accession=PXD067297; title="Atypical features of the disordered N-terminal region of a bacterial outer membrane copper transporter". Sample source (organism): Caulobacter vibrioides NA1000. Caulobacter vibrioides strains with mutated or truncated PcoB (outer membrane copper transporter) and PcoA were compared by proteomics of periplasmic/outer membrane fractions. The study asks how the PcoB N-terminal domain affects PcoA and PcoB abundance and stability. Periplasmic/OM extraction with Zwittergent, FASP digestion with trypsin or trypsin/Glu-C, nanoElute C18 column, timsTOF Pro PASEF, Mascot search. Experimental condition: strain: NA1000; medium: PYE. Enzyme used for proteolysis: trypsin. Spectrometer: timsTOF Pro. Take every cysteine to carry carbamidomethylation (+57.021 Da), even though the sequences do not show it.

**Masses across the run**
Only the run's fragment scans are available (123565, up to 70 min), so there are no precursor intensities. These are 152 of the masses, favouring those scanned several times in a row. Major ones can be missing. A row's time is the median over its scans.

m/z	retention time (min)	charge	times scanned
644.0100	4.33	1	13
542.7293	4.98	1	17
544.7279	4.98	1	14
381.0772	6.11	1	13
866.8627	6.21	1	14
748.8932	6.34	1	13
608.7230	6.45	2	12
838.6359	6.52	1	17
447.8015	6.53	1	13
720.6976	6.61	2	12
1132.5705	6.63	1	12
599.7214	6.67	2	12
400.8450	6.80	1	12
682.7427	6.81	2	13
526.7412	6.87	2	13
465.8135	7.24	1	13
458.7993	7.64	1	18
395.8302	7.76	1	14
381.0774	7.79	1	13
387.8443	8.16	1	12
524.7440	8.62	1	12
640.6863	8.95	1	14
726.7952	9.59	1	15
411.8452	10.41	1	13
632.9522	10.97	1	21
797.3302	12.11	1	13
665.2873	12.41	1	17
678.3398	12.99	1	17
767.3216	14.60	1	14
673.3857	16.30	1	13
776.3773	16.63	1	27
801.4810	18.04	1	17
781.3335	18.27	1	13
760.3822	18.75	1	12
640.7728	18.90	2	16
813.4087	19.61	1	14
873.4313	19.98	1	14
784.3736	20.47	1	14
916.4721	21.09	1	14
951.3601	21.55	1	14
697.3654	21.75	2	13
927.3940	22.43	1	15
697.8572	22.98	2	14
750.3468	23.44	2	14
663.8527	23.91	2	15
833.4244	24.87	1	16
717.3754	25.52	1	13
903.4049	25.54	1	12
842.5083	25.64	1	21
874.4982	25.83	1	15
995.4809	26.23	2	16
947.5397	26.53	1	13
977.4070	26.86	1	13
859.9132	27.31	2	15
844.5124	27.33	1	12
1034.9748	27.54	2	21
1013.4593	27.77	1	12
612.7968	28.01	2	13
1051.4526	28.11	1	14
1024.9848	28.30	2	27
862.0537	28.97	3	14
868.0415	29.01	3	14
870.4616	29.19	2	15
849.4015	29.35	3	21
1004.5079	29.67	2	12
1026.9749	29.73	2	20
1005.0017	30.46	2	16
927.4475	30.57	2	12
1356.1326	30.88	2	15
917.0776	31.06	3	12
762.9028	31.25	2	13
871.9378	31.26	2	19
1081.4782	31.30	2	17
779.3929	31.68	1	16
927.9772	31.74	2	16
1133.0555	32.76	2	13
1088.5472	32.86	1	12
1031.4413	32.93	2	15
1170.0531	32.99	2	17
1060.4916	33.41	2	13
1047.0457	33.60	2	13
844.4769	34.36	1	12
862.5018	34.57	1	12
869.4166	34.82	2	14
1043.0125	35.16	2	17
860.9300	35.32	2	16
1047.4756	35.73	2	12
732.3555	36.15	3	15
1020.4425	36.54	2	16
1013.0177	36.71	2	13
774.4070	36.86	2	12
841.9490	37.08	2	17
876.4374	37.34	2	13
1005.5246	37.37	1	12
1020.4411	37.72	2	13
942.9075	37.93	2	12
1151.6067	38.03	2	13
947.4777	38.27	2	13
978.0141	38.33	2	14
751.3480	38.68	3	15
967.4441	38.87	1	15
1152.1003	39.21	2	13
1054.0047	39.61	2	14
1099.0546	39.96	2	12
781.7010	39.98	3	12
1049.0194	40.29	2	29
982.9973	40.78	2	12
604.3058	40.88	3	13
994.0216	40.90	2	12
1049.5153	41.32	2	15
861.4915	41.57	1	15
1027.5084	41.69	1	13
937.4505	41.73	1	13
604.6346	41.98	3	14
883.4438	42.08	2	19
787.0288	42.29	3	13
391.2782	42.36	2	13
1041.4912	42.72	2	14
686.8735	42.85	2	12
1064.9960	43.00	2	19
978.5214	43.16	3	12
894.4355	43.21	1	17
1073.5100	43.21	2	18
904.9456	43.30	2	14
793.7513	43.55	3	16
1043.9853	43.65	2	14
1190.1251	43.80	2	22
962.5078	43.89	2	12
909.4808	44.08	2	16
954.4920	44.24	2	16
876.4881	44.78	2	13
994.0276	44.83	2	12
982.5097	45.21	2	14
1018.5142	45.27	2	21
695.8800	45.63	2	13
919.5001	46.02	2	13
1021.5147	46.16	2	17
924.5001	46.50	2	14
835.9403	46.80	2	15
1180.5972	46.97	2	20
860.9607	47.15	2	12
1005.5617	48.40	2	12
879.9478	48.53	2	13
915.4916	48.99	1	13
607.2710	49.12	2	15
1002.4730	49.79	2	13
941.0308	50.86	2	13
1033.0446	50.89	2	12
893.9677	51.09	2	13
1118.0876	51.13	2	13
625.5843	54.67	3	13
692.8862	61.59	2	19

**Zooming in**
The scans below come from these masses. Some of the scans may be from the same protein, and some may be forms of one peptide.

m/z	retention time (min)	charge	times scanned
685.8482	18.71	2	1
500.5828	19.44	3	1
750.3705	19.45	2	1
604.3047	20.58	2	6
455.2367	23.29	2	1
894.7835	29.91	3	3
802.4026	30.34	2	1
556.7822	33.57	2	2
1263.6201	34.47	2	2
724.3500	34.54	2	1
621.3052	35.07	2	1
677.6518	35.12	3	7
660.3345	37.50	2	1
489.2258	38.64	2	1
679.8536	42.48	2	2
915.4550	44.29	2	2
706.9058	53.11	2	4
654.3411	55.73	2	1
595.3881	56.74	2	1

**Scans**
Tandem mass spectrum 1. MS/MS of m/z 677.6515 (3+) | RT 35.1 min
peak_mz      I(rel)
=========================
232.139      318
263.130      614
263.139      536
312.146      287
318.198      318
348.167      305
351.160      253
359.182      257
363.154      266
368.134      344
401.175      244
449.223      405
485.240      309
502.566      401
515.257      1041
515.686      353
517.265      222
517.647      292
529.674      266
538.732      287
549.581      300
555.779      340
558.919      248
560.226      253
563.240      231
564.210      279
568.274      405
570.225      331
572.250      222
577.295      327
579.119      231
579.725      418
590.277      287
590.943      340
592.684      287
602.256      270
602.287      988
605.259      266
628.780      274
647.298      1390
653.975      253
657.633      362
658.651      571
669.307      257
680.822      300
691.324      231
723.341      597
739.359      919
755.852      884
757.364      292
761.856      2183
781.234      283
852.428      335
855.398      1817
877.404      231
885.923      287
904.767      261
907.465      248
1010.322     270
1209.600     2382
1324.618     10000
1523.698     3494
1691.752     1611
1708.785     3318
Top candidate: no reliable match

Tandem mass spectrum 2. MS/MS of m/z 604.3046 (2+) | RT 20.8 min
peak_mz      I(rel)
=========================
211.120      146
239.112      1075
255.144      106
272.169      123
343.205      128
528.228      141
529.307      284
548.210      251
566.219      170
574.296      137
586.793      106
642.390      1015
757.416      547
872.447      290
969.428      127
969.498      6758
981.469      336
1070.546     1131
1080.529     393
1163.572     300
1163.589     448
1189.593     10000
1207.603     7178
Top candidate: HTPDDLSVAPR
Est. probability: 0.99
Alternative assignments: none
Fragment assignments: 211.120 is a2, 239.112 is b2, 255.144 is y2-17, 272.169 is y2, 343.205 is y3, 528.228 is internal PDDLS, 529.307 is y5, 548.210 is b5-18, 566.219 is b5, 642.390 is y6, 757.416 is y7, 872.447 is y8, 969.498 is y9, 1070.546 is y10, 1207.603 is parent

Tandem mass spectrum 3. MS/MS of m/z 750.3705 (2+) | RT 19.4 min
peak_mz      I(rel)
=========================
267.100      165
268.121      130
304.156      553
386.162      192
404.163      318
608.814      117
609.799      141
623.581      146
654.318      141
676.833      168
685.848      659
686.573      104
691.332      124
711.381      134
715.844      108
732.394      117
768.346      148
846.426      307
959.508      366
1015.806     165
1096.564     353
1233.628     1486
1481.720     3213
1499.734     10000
Top candidate: EHHHLNSLIDRE
Est. probability: 0.99
Alternative assignments: none
Fragment assignments: 304.156 is y2, 386.162 is b3-18, 404.163 is b3, 608.814 is y10-17^2+, 654.318 is b5, 676.833 is b11^2+, 685.848 is y11^2+, 732.394 is y6, 768.346 is b6, 846.426 is y7, 959.508 is y8, 1096.564 is y9, 1233.628 is y10

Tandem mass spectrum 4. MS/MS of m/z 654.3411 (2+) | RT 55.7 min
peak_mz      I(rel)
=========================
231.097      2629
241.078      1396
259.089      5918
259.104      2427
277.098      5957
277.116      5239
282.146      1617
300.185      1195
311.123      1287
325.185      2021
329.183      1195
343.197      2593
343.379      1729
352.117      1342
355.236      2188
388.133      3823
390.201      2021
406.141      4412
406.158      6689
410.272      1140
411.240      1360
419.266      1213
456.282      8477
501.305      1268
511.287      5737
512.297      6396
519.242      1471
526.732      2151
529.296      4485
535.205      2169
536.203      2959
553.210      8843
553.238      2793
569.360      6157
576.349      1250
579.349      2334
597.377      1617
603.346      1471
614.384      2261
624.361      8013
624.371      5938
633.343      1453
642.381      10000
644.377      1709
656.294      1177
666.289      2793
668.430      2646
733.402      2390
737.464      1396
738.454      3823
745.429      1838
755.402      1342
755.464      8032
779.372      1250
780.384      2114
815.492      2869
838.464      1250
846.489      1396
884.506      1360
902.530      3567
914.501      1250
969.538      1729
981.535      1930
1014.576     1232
Top candidate: SVLTQIIFEEE
Est. probability: 0.99
Alternative assignments: none
Fragment assignments: 259.089 is y2-18, 259.104 is internal FE-18, 277.098 is y2, 277.116 is internal FE, 300.185 is b3, 325.185 is internal LTQ-18, 343.197 is internal LTQ, 388.133 is y3-18, 390.201 is internal IFE, 406.141 is y3, 406.158 is internal FEE, 511.287 is b5-18, 519.242 is internal IFEE, 529.296 is b5, 535.205 is y4-18, 553.210 is y4, 614.384 is a6, 624.371 is b6-18, 642.381 is b6, 666.289 is y5, 737.464 is b7-18, 738.454 is b7-17, 755.464 is b7, 779.372 is y6, 884.506 is b8-18, 902.530 is b8

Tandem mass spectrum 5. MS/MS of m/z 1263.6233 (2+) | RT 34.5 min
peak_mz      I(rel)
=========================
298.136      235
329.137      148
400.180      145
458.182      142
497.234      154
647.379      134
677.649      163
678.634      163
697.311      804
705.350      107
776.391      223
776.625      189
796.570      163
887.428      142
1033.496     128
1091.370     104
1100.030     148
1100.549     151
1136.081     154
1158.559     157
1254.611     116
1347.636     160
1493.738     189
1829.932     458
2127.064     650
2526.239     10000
Top candidate: DAAAAPAEPAPAPAPAPPSDDSLADLK
Est. probability: 0.60
Alternative assignments: none
Fragment assignments: 400.180 is b5, 497.234 is b6, 697.311 is b8, 1033.496 is b12, 1254.611 is parent-18^2+, 1493.738 is y15, 1829.932 is y19, 2127.064 is y22, 2526.239 is parent

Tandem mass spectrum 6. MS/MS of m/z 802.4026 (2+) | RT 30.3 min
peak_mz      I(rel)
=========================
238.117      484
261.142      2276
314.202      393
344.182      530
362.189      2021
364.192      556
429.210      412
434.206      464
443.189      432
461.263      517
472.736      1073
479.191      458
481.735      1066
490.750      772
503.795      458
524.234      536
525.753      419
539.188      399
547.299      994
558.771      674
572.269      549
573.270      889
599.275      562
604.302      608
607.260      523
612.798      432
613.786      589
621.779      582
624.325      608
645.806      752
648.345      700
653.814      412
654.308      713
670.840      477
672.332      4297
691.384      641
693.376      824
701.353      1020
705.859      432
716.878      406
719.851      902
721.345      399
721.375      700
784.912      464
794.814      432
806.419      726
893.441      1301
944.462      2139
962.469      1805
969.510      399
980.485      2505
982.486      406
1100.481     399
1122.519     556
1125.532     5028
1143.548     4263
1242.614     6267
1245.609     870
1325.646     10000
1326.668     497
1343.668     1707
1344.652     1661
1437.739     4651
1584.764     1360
Top candidate: RLYNTASSSYVTLE
Est. probability: 0.99
Alternative assignments: none
Fragment assignments: 261.142 is y2, 344.182 is y3-18, 362.189 is y3, 461.263 is y4, 481.735 is b9-18^2+, 490.750 is b9^2+, 547.299 is b4, 572.269 is b10^2+, 612.798 is b11-18^2+, 624.325 is y5, 648.345 is b5, 672.332 is b12^2+, 806.419 is b7, 893.441 is b8, 962.469 is b9-18, 980.485 is b9, 1125.532 is b10-18, 1143.548 is b10, 1242.614 is b11, 1325.646 is b12-18, 1343.668 is b12

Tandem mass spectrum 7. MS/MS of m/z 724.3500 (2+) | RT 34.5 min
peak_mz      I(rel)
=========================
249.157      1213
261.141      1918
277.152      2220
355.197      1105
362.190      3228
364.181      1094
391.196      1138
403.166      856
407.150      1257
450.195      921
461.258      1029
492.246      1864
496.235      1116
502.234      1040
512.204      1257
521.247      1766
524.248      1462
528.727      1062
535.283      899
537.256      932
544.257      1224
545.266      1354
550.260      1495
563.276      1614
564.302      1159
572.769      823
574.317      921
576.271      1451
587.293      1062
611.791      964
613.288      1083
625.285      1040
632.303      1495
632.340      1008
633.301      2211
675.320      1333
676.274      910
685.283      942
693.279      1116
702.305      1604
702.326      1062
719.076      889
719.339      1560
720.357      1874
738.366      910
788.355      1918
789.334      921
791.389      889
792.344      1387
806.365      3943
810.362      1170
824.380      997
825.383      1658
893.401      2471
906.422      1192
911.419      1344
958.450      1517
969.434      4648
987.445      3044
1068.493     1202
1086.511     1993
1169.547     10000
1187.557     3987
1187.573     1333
Relative to scan 6, this peptide measures about 156.11 Da lighter. The peaks in common include scan 6's y2, y3 and y4. Moved by the same mass: that scan's b4 to 391.196 (b3 here), b5 to 492.246 (b4 here), b9 to 824.380 (b8 here), b10 to 987.445 (b9 here), b11 to 1086.511 (b10 here).
Top candidate: LYNTASSSYVTLE
Est. probability: 0.99
Alternative assignments: none
Fragment assignments: 249.157 is a2, 261.141 is y2, 277.152 is b2, 362.190 is y3, 391.196 is b3, 450.195 is internal YNTA, 461.258 is y4, 492.246 is b4, 535.283 is a5, 545.266 is b5-18, 563.276 is b5, 632.303 is b6-18, 719.339 is b7-18, 806.365 is b8-18, 824.380 is b8, 969.434 is b9-18, 987.445 is b9, 1068.493 is b10-18, 1086.511 is b10, 1169.547 is b11-18, 1187.557 is b11

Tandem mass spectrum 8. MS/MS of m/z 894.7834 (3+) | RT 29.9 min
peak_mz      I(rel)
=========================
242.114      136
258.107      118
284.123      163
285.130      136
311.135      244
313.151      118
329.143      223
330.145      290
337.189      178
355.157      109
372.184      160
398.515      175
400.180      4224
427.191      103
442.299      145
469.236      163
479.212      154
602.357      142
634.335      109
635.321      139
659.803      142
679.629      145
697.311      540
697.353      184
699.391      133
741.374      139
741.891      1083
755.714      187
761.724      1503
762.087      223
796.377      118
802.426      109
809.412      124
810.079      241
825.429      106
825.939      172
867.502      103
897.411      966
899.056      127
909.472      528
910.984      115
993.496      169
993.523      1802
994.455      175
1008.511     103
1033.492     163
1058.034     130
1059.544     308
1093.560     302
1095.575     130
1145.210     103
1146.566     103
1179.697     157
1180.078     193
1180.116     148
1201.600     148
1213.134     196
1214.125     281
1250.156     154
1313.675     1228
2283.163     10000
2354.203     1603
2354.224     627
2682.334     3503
Top candidate: DAAAAPAEPAPAPAPAPPSDDSLADLKR
Est. probability: 0.90
Alternative assignments: none
Fragment assignments: 258.107 is b3, 311.135 is b4-18, 329.143 is b4, 337.189 is internal PAPA, 372.184 is a5, 400.180 is b5, 602.357 is y5, 697.311 is b8, 741.374 is y14^2+, 825.429 is y16^2+, 909.472 is y18^2+, 993.523 is y20^2+, 1033.492 is b12, 1058.034 is y21^2+, 1093.560 is y22^2+, 1201.600 is b14, 1213.134 is y25^2+, 1313.675 is y12, 2283.163 is y23, 2354.203 is y24, 2682.334 is parent

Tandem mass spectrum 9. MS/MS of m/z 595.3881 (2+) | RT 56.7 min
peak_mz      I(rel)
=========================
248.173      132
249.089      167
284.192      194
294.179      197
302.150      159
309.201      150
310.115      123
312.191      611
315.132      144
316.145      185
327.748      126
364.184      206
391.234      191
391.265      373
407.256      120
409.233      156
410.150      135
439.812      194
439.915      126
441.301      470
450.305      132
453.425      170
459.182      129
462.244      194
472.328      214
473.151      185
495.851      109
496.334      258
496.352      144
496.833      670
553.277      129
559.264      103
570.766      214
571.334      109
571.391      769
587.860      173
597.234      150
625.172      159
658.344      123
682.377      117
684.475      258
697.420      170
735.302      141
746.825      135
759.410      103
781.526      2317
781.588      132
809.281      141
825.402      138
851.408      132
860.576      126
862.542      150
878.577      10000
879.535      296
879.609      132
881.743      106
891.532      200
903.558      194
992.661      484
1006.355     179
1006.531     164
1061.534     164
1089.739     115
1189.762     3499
Top candidate: TPLPPIVAILR
Est. probability: 0.99
Alternative assignments: none
Fragment assignments: 284.192 is a3, 294.179 is b3-18, 312.191 is b3, 391.234 is b4-18, 391.265 is y7^2+, 472.328 is y4, 496.334 is y9^2+, 571.391 is y5, 684.475 is y6, 781.526 is y7, 878.577 is y8, 1189.762 is parent

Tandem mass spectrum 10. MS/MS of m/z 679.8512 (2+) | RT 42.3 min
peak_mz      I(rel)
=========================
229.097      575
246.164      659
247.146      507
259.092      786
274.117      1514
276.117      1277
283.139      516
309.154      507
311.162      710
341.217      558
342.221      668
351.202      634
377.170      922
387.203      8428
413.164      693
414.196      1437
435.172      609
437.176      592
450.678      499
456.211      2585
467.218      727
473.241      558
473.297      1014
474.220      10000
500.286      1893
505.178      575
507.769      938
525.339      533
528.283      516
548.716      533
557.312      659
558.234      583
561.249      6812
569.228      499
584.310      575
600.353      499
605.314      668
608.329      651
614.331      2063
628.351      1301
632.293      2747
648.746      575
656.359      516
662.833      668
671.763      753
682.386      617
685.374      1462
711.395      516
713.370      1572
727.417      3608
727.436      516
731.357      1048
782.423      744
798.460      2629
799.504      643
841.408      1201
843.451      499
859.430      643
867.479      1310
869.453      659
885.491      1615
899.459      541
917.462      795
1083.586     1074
Top candidate: LCLIQVASPTQE
Est. probability: 0.99
Alternative assignments: none
Fragment assignments: 259.092 is y2-17, 274.117 is b2, 276.117 is y2, 341.217 is internal IQV, 377.170 is y3, 387.203 is b3, 414.196 is internal SPTQ, 456.211 is y4-18, 474.220 is y4, 500.286 is b4, 561.249 is y5, 600.353 is a5, 628.351 is b5, 632.293 is y6, 727.417 is b6, 731.357 is y7, 798.460 is b7, 841.408 is y8-18, 859.430 is y8, 867.479 is b8-18, 885.491 is b8, 1083.586 is b10

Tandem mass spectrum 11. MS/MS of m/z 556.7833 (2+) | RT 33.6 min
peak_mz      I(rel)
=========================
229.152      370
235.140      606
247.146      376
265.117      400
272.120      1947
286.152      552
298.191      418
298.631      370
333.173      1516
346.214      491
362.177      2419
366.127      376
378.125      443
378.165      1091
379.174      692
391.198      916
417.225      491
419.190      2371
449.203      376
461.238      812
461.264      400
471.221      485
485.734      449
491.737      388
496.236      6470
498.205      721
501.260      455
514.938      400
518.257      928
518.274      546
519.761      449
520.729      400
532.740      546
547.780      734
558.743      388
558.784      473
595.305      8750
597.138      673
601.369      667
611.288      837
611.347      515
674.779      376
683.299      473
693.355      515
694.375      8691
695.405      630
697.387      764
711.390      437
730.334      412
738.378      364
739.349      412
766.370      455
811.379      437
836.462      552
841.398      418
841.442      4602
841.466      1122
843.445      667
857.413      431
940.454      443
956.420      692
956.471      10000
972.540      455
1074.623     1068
Top candidate: GVDFVVYDAK
Est. probability: 0.99
Alternative assignments: none
Fragment assignments: 272.120 is b3, 333.173 is y3, 378.165 is internal VYD, 391.198 is a4, 419.190 is b4, 449.203 is internal VYDA, 461.238 is internal VDFV, 496.236 is y4, 518.257 is b5, 519.761 is y9-17^2+, 547.780 is parent-18^2+, 595.305 is y5, 694.375 is y6, 841.442 is y7, 956.471 is y8

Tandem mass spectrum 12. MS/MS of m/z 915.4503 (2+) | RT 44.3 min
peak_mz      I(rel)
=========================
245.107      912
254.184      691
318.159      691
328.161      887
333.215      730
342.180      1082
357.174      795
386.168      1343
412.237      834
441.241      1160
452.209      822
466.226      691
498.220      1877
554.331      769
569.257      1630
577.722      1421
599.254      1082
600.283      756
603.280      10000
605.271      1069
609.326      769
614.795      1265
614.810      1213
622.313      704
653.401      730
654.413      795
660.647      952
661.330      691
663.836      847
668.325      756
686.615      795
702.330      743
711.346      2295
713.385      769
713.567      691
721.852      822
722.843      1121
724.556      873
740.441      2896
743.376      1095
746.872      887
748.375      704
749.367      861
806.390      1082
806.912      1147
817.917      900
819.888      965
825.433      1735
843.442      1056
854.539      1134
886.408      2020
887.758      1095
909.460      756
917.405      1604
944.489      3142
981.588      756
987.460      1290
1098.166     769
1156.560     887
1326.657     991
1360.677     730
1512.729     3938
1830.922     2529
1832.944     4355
Top candidate: ALCGAGTVLTPDAVDAVAE
Est. probability: 0.80
Alternative assignments: none
Fragment assignments: 825.433 is b9-18, 843.442 is b9, 886.408 is y9, 944.489 is b10, 987.460 is y10, 1156.560 is b12, 1326.657 is b14, 1512.729 is b16

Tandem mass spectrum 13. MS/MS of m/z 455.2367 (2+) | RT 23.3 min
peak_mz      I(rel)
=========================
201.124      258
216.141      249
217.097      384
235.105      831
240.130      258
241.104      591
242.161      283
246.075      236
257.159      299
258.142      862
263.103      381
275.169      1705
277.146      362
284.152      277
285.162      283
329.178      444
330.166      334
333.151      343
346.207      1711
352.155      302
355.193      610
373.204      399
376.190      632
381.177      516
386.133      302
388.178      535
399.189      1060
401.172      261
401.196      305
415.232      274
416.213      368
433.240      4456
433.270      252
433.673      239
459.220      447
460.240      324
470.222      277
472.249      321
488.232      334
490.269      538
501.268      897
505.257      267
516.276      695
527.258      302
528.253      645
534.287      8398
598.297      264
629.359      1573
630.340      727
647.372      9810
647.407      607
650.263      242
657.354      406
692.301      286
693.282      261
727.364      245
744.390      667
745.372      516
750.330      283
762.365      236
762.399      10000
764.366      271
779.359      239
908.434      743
Top candidate: FDLTSAQK
Est. probability: 0.99
Alternative assignments: none
Fragment assignments: 235.105 is a2, 257.159 is y2-18, 258.142 is y2-17, 263.103 is b2, 275.169 is y2, 329.178 is y3-17, 330.166 is internal DLT, 346.207 is y3, 376.190 is b3, 415.232 is y4-18, 416.213 is y4-17, 433.240 is y4, 459.220 is b4-18, 516.276 is y5-18, 534.287 is y5, 629.359 is y6-18, 630.340 is y6-17, 647.372 is y6, 744.390 is y7-18, 745.372 is y7-17, 762.399 is y7

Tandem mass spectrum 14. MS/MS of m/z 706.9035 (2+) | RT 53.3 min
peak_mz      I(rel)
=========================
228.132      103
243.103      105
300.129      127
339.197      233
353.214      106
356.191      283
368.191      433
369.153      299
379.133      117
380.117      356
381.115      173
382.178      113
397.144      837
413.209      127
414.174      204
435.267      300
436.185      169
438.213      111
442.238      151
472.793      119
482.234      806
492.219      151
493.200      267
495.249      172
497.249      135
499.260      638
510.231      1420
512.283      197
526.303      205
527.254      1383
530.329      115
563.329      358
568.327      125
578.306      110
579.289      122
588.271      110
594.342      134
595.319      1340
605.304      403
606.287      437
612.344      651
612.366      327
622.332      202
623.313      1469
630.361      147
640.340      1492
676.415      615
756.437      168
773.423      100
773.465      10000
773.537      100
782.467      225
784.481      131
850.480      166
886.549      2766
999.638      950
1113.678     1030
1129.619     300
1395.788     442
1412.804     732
Top candidate: GGGQNLLPIQFLR
Est. probability: 0.99
Alternative assignments: none
Fragment assignments: 228.132 is internal NL, 300.129 is b4, 356.191 is internal QNL, 397.144 is b5-17, 414.174 is b5, 435.267 is y3, 499.260 is a6, 510.231 is b6-17, 527.254 is b6, 563.329 is y4, 612.344 is a7, 622.332 is b7-18, 623.313 is b7-17, 640.340 is b7, 676.415 is y5, 756.437 is y6-17, 773.465 is y6, 850.480 is b9, 886.549 is y7, 999.638 is y8, 1113.678 is y9, 1412.804 is parent

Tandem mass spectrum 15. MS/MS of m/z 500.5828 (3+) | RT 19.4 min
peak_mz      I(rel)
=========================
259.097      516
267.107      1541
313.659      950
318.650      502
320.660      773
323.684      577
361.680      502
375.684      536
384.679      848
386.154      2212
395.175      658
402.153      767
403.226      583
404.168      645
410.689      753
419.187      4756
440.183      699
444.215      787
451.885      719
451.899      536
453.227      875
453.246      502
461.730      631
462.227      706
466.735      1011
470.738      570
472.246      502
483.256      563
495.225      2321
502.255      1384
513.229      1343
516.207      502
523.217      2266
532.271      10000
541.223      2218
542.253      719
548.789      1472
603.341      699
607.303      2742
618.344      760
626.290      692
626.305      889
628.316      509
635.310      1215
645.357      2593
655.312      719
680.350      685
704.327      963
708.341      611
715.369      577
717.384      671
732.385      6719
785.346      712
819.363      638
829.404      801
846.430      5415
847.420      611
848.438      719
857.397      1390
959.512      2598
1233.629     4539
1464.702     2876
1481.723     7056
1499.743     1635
The same neutral mass as scan 3, at another charge and at about the same time. Shared peaks include that scan's b3, y6, y7, y8 and y10.
Top candidate: EHHHLNSLIDRE
Est. probability: 0.99
Alternative assignments: none
Fragment assignments: 267.107 is b2, 318.650 is b5-18^2+, 384.679 is b6^2+, 386.154 is b3-18, 404.168 is b3, 419.187 is y3, 513.229 is a4, 523.217 is b4-18, 532.271 is y4, 541.223 is b4, 548.789 is y9^2+, 645.357 is y5, 732.385 is y6, 829.404 is y7-17, 846.430 is y7, 959.512 is y8, 1233.629 is y10

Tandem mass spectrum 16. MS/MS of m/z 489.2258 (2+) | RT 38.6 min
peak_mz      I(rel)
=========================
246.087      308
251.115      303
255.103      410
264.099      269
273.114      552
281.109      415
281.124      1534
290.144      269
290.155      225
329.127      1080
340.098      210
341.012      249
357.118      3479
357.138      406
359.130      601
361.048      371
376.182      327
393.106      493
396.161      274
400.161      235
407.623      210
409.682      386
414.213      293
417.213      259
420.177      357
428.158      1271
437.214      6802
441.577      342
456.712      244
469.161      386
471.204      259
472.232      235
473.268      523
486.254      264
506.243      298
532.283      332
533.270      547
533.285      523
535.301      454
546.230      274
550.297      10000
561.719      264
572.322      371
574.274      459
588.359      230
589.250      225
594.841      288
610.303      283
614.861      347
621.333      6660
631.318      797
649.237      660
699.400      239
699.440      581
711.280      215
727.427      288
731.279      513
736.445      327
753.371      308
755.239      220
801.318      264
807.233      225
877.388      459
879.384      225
Top candidate: [Gln->pyro-Glu]-QNMALFDR
Est. probability: 0.99
Alternative assignments: none
Fragment assignments: 246.087 is internal NM, 290.144 is y2, 329.127 is a3, 340.098 is b3-17, 357.118 is b3, 400.161 is a4, 428.158 is b4, 437.214 is y3, 532.283 is y4-18, 533.270 is y4-17, 550.297 is y4, 621.333 is y5

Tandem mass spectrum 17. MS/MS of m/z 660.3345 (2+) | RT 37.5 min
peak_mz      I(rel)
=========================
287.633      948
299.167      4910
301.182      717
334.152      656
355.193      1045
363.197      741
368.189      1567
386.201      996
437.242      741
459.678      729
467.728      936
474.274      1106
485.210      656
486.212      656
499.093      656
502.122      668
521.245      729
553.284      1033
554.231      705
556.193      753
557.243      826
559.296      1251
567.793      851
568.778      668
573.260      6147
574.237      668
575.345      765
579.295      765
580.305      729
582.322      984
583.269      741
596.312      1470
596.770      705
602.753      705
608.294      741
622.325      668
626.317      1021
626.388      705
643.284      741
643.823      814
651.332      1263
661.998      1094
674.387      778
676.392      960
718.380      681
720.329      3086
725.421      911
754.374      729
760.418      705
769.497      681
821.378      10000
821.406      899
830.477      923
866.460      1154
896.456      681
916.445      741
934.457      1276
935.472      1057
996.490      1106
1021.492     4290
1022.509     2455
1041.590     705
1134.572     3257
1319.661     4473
Top candidate: NALSLTFPDGER
Est. probability: 0.99
Alternative assignments: none
Fragment assignments: 299.167 is b3, 368.189 is b4-18, 386.201 is b4, 467.728 is y8^2+, 567.793 is y10^2+, 573.260 is y5, 582.322 is b6-18, 651.332 is parent-18^2+, 720.329 is y6, 821.378 is y7, 916.445 is y8-18, 934.457 is y8, 1021.492 is y9, 1134.572 is y10, 1319.661 is parent

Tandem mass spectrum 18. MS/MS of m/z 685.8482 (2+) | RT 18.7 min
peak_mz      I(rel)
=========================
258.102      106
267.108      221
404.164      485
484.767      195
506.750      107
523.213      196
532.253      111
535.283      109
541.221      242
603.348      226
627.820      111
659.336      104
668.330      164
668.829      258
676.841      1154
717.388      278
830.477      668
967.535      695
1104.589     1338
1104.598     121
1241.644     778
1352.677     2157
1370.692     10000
Relative to scan 3, this peptide measures about 129.04 Da lighter. Recurring here: scan 3's b3. Moved by the same mass: that scan's y6 to 603.348 (y5 here), y7 to 717.388 (y6 here), y8 to 830.477 (y7 here), y9 to 967.535 (y8 here), y10 to 1104.589 (y9 here).
Top candidate: EHHHLNSLIDR
Est. probability: 0.99
Alternative assignments: none
Fragment assignments: 267.108 is b2, 404.164 is b3, 523.213 is b4-18, 541.221 is b4, 603.348 is y5, 676.841 is parent-18^2+, 717.388 is y6, 830.477 is y7, 967.535 is y8, 1104.589 is y9, 1241.644 is y10, 1370.692 is parent

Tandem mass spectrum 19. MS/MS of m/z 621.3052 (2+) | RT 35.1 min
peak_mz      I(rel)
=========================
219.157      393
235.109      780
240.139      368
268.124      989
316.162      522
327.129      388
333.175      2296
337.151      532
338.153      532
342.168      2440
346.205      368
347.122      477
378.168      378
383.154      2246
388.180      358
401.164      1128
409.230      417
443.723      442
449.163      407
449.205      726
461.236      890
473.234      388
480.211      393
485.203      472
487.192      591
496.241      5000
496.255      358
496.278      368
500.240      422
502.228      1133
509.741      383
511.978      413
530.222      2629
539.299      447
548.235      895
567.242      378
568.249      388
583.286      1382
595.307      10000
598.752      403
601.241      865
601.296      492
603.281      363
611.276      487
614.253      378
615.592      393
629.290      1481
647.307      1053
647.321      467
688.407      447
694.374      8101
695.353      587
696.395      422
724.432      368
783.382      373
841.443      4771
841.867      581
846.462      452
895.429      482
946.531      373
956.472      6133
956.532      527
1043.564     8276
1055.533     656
Compared with scan 11, this peptide measures about 129.04 Da heavier. Recurring here: scan 11's y3, y4, y5, y6, y7 and y8. Shifted by that mass: that scan's b3 to 401.164 (b4 here), b4 to 548.235 (b5 here), b5 to 647.307 (b6 here).
Top candidate: EGVDFVVYDAK
Est. probability: 0.99
Alternative assignments: none
Fragment assignments: 268.124 is b3-18, 333.175 is y3, 378.168 is internal VYD, 383.154 is b4-18, 401.164 is b4, 449.205 is internal VYDA, 461.236 is internal VDFV, 496.241 is y4, 530.222 is b5-18, 548.235 is b5, 595.307 is y5, 629.290 is b6-18, 647.307 is b6, 694.374 is y6, 841.443 is y7, 956.472 is y8, 1055.533 is y9

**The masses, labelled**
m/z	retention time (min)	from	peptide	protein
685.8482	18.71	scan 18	EHHHLNSLIDR	Metal-dependent hydrolase (A0A0H3C6G1)
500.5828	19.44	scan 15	EHHHLNSLIDRE	Metal-dependent hydrolase (A0A0H3C6G1)
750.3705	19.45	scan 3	EHHHLNSLIDRE	Metal-dependent hydrolase (A0A0H3C6G1)
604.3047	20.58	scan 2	HTPDDLSVAPR	Metal-dependent hydrolase (A0A0H3C6G1)
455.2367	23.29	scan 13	FDLTSAQK	Metal-dependent hydrolase (A0A0H3C6G1)
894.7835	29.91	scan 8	DAAAAPAEPAPAPAPAPPSDDSLADLKR	Methyl-accepting chemotaxis protein (A0A0H3C4X3)
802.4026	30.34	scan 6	RLYNTASSSYVTLE	Methyl-accepting chemotaxis protein (A0A0H3C4X3)
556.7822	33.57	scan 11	GVDFVVYDAK	Methyl-accepting chemotaxis protein (A0A0H3C4X3)
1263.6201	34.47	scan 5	DAAAAPAEPAPAPAPAPPSDDSLADLK (uncertain)	Methyl-accepting chemotaxis protein (A0A0H3C4X3), if the peptide is right
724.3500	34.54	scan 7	LYNTASSSYVTLE	Methyl-accepting chemotaxis protein (A0A0H3C4X3)
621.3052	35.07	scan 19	EGVDFVVYDAK	Methyl-accepting chemotaxis protein (A0A0H3C4X3)
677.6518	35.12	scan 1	unknown	-
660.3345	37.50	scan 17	NALSLTFPDGER	Metal-dependent hydrolase (A0A0H3C6G1)
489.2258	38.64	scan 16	[Gln->pyro-Glu]-QNMALFDR	Methyl-accepting chemotaxis protein (A0A0H3C4X3)
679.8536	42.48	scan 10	LCLIQVASPTQE	rnd
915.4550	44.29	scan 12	ALCGAGTVLTPDAVDAVAE (uncertain)	2-dehydro-3-deoxy-6-phosphogalactonate aldolase (A0A0H3C6E0), if the peptide is right
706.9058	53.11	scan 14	GGGQNLLPIQFLR	Methyl-accepting chemotaxis protein (A0A0H3C4X3)
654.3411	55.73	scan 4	SVLTQIIFEEE	Methyl-accepting chemotaxis protein (A0A0H3C4X3)
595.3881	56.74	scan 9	TPLPPIVAILR	2-dehydro-3-deoxy-6-phosphogalactonate aldolase (A0A0H3C6E0)

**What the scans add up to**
- Scans 2, 3, 13, 15, 17 and 18: 5 peptides of Metal-dependent hydrolase (CCNA_01406, A0A0H3C6G1). These scans cover residues 9-19, 23-30, 45-56 and 90-101 of its 285 residues.
- Scans 4, 6, 7, 8, 11, 14, 16 and 19: 8 peptides of Methyl-accepting chemotaxis protein (CCNA_00543, A0A0H3C4X3). These scans cover residues 31-44, 52-62, 70-80, 83-95, 151-158 and 173-200 of its 216 residues. Scan 5 may belong here too.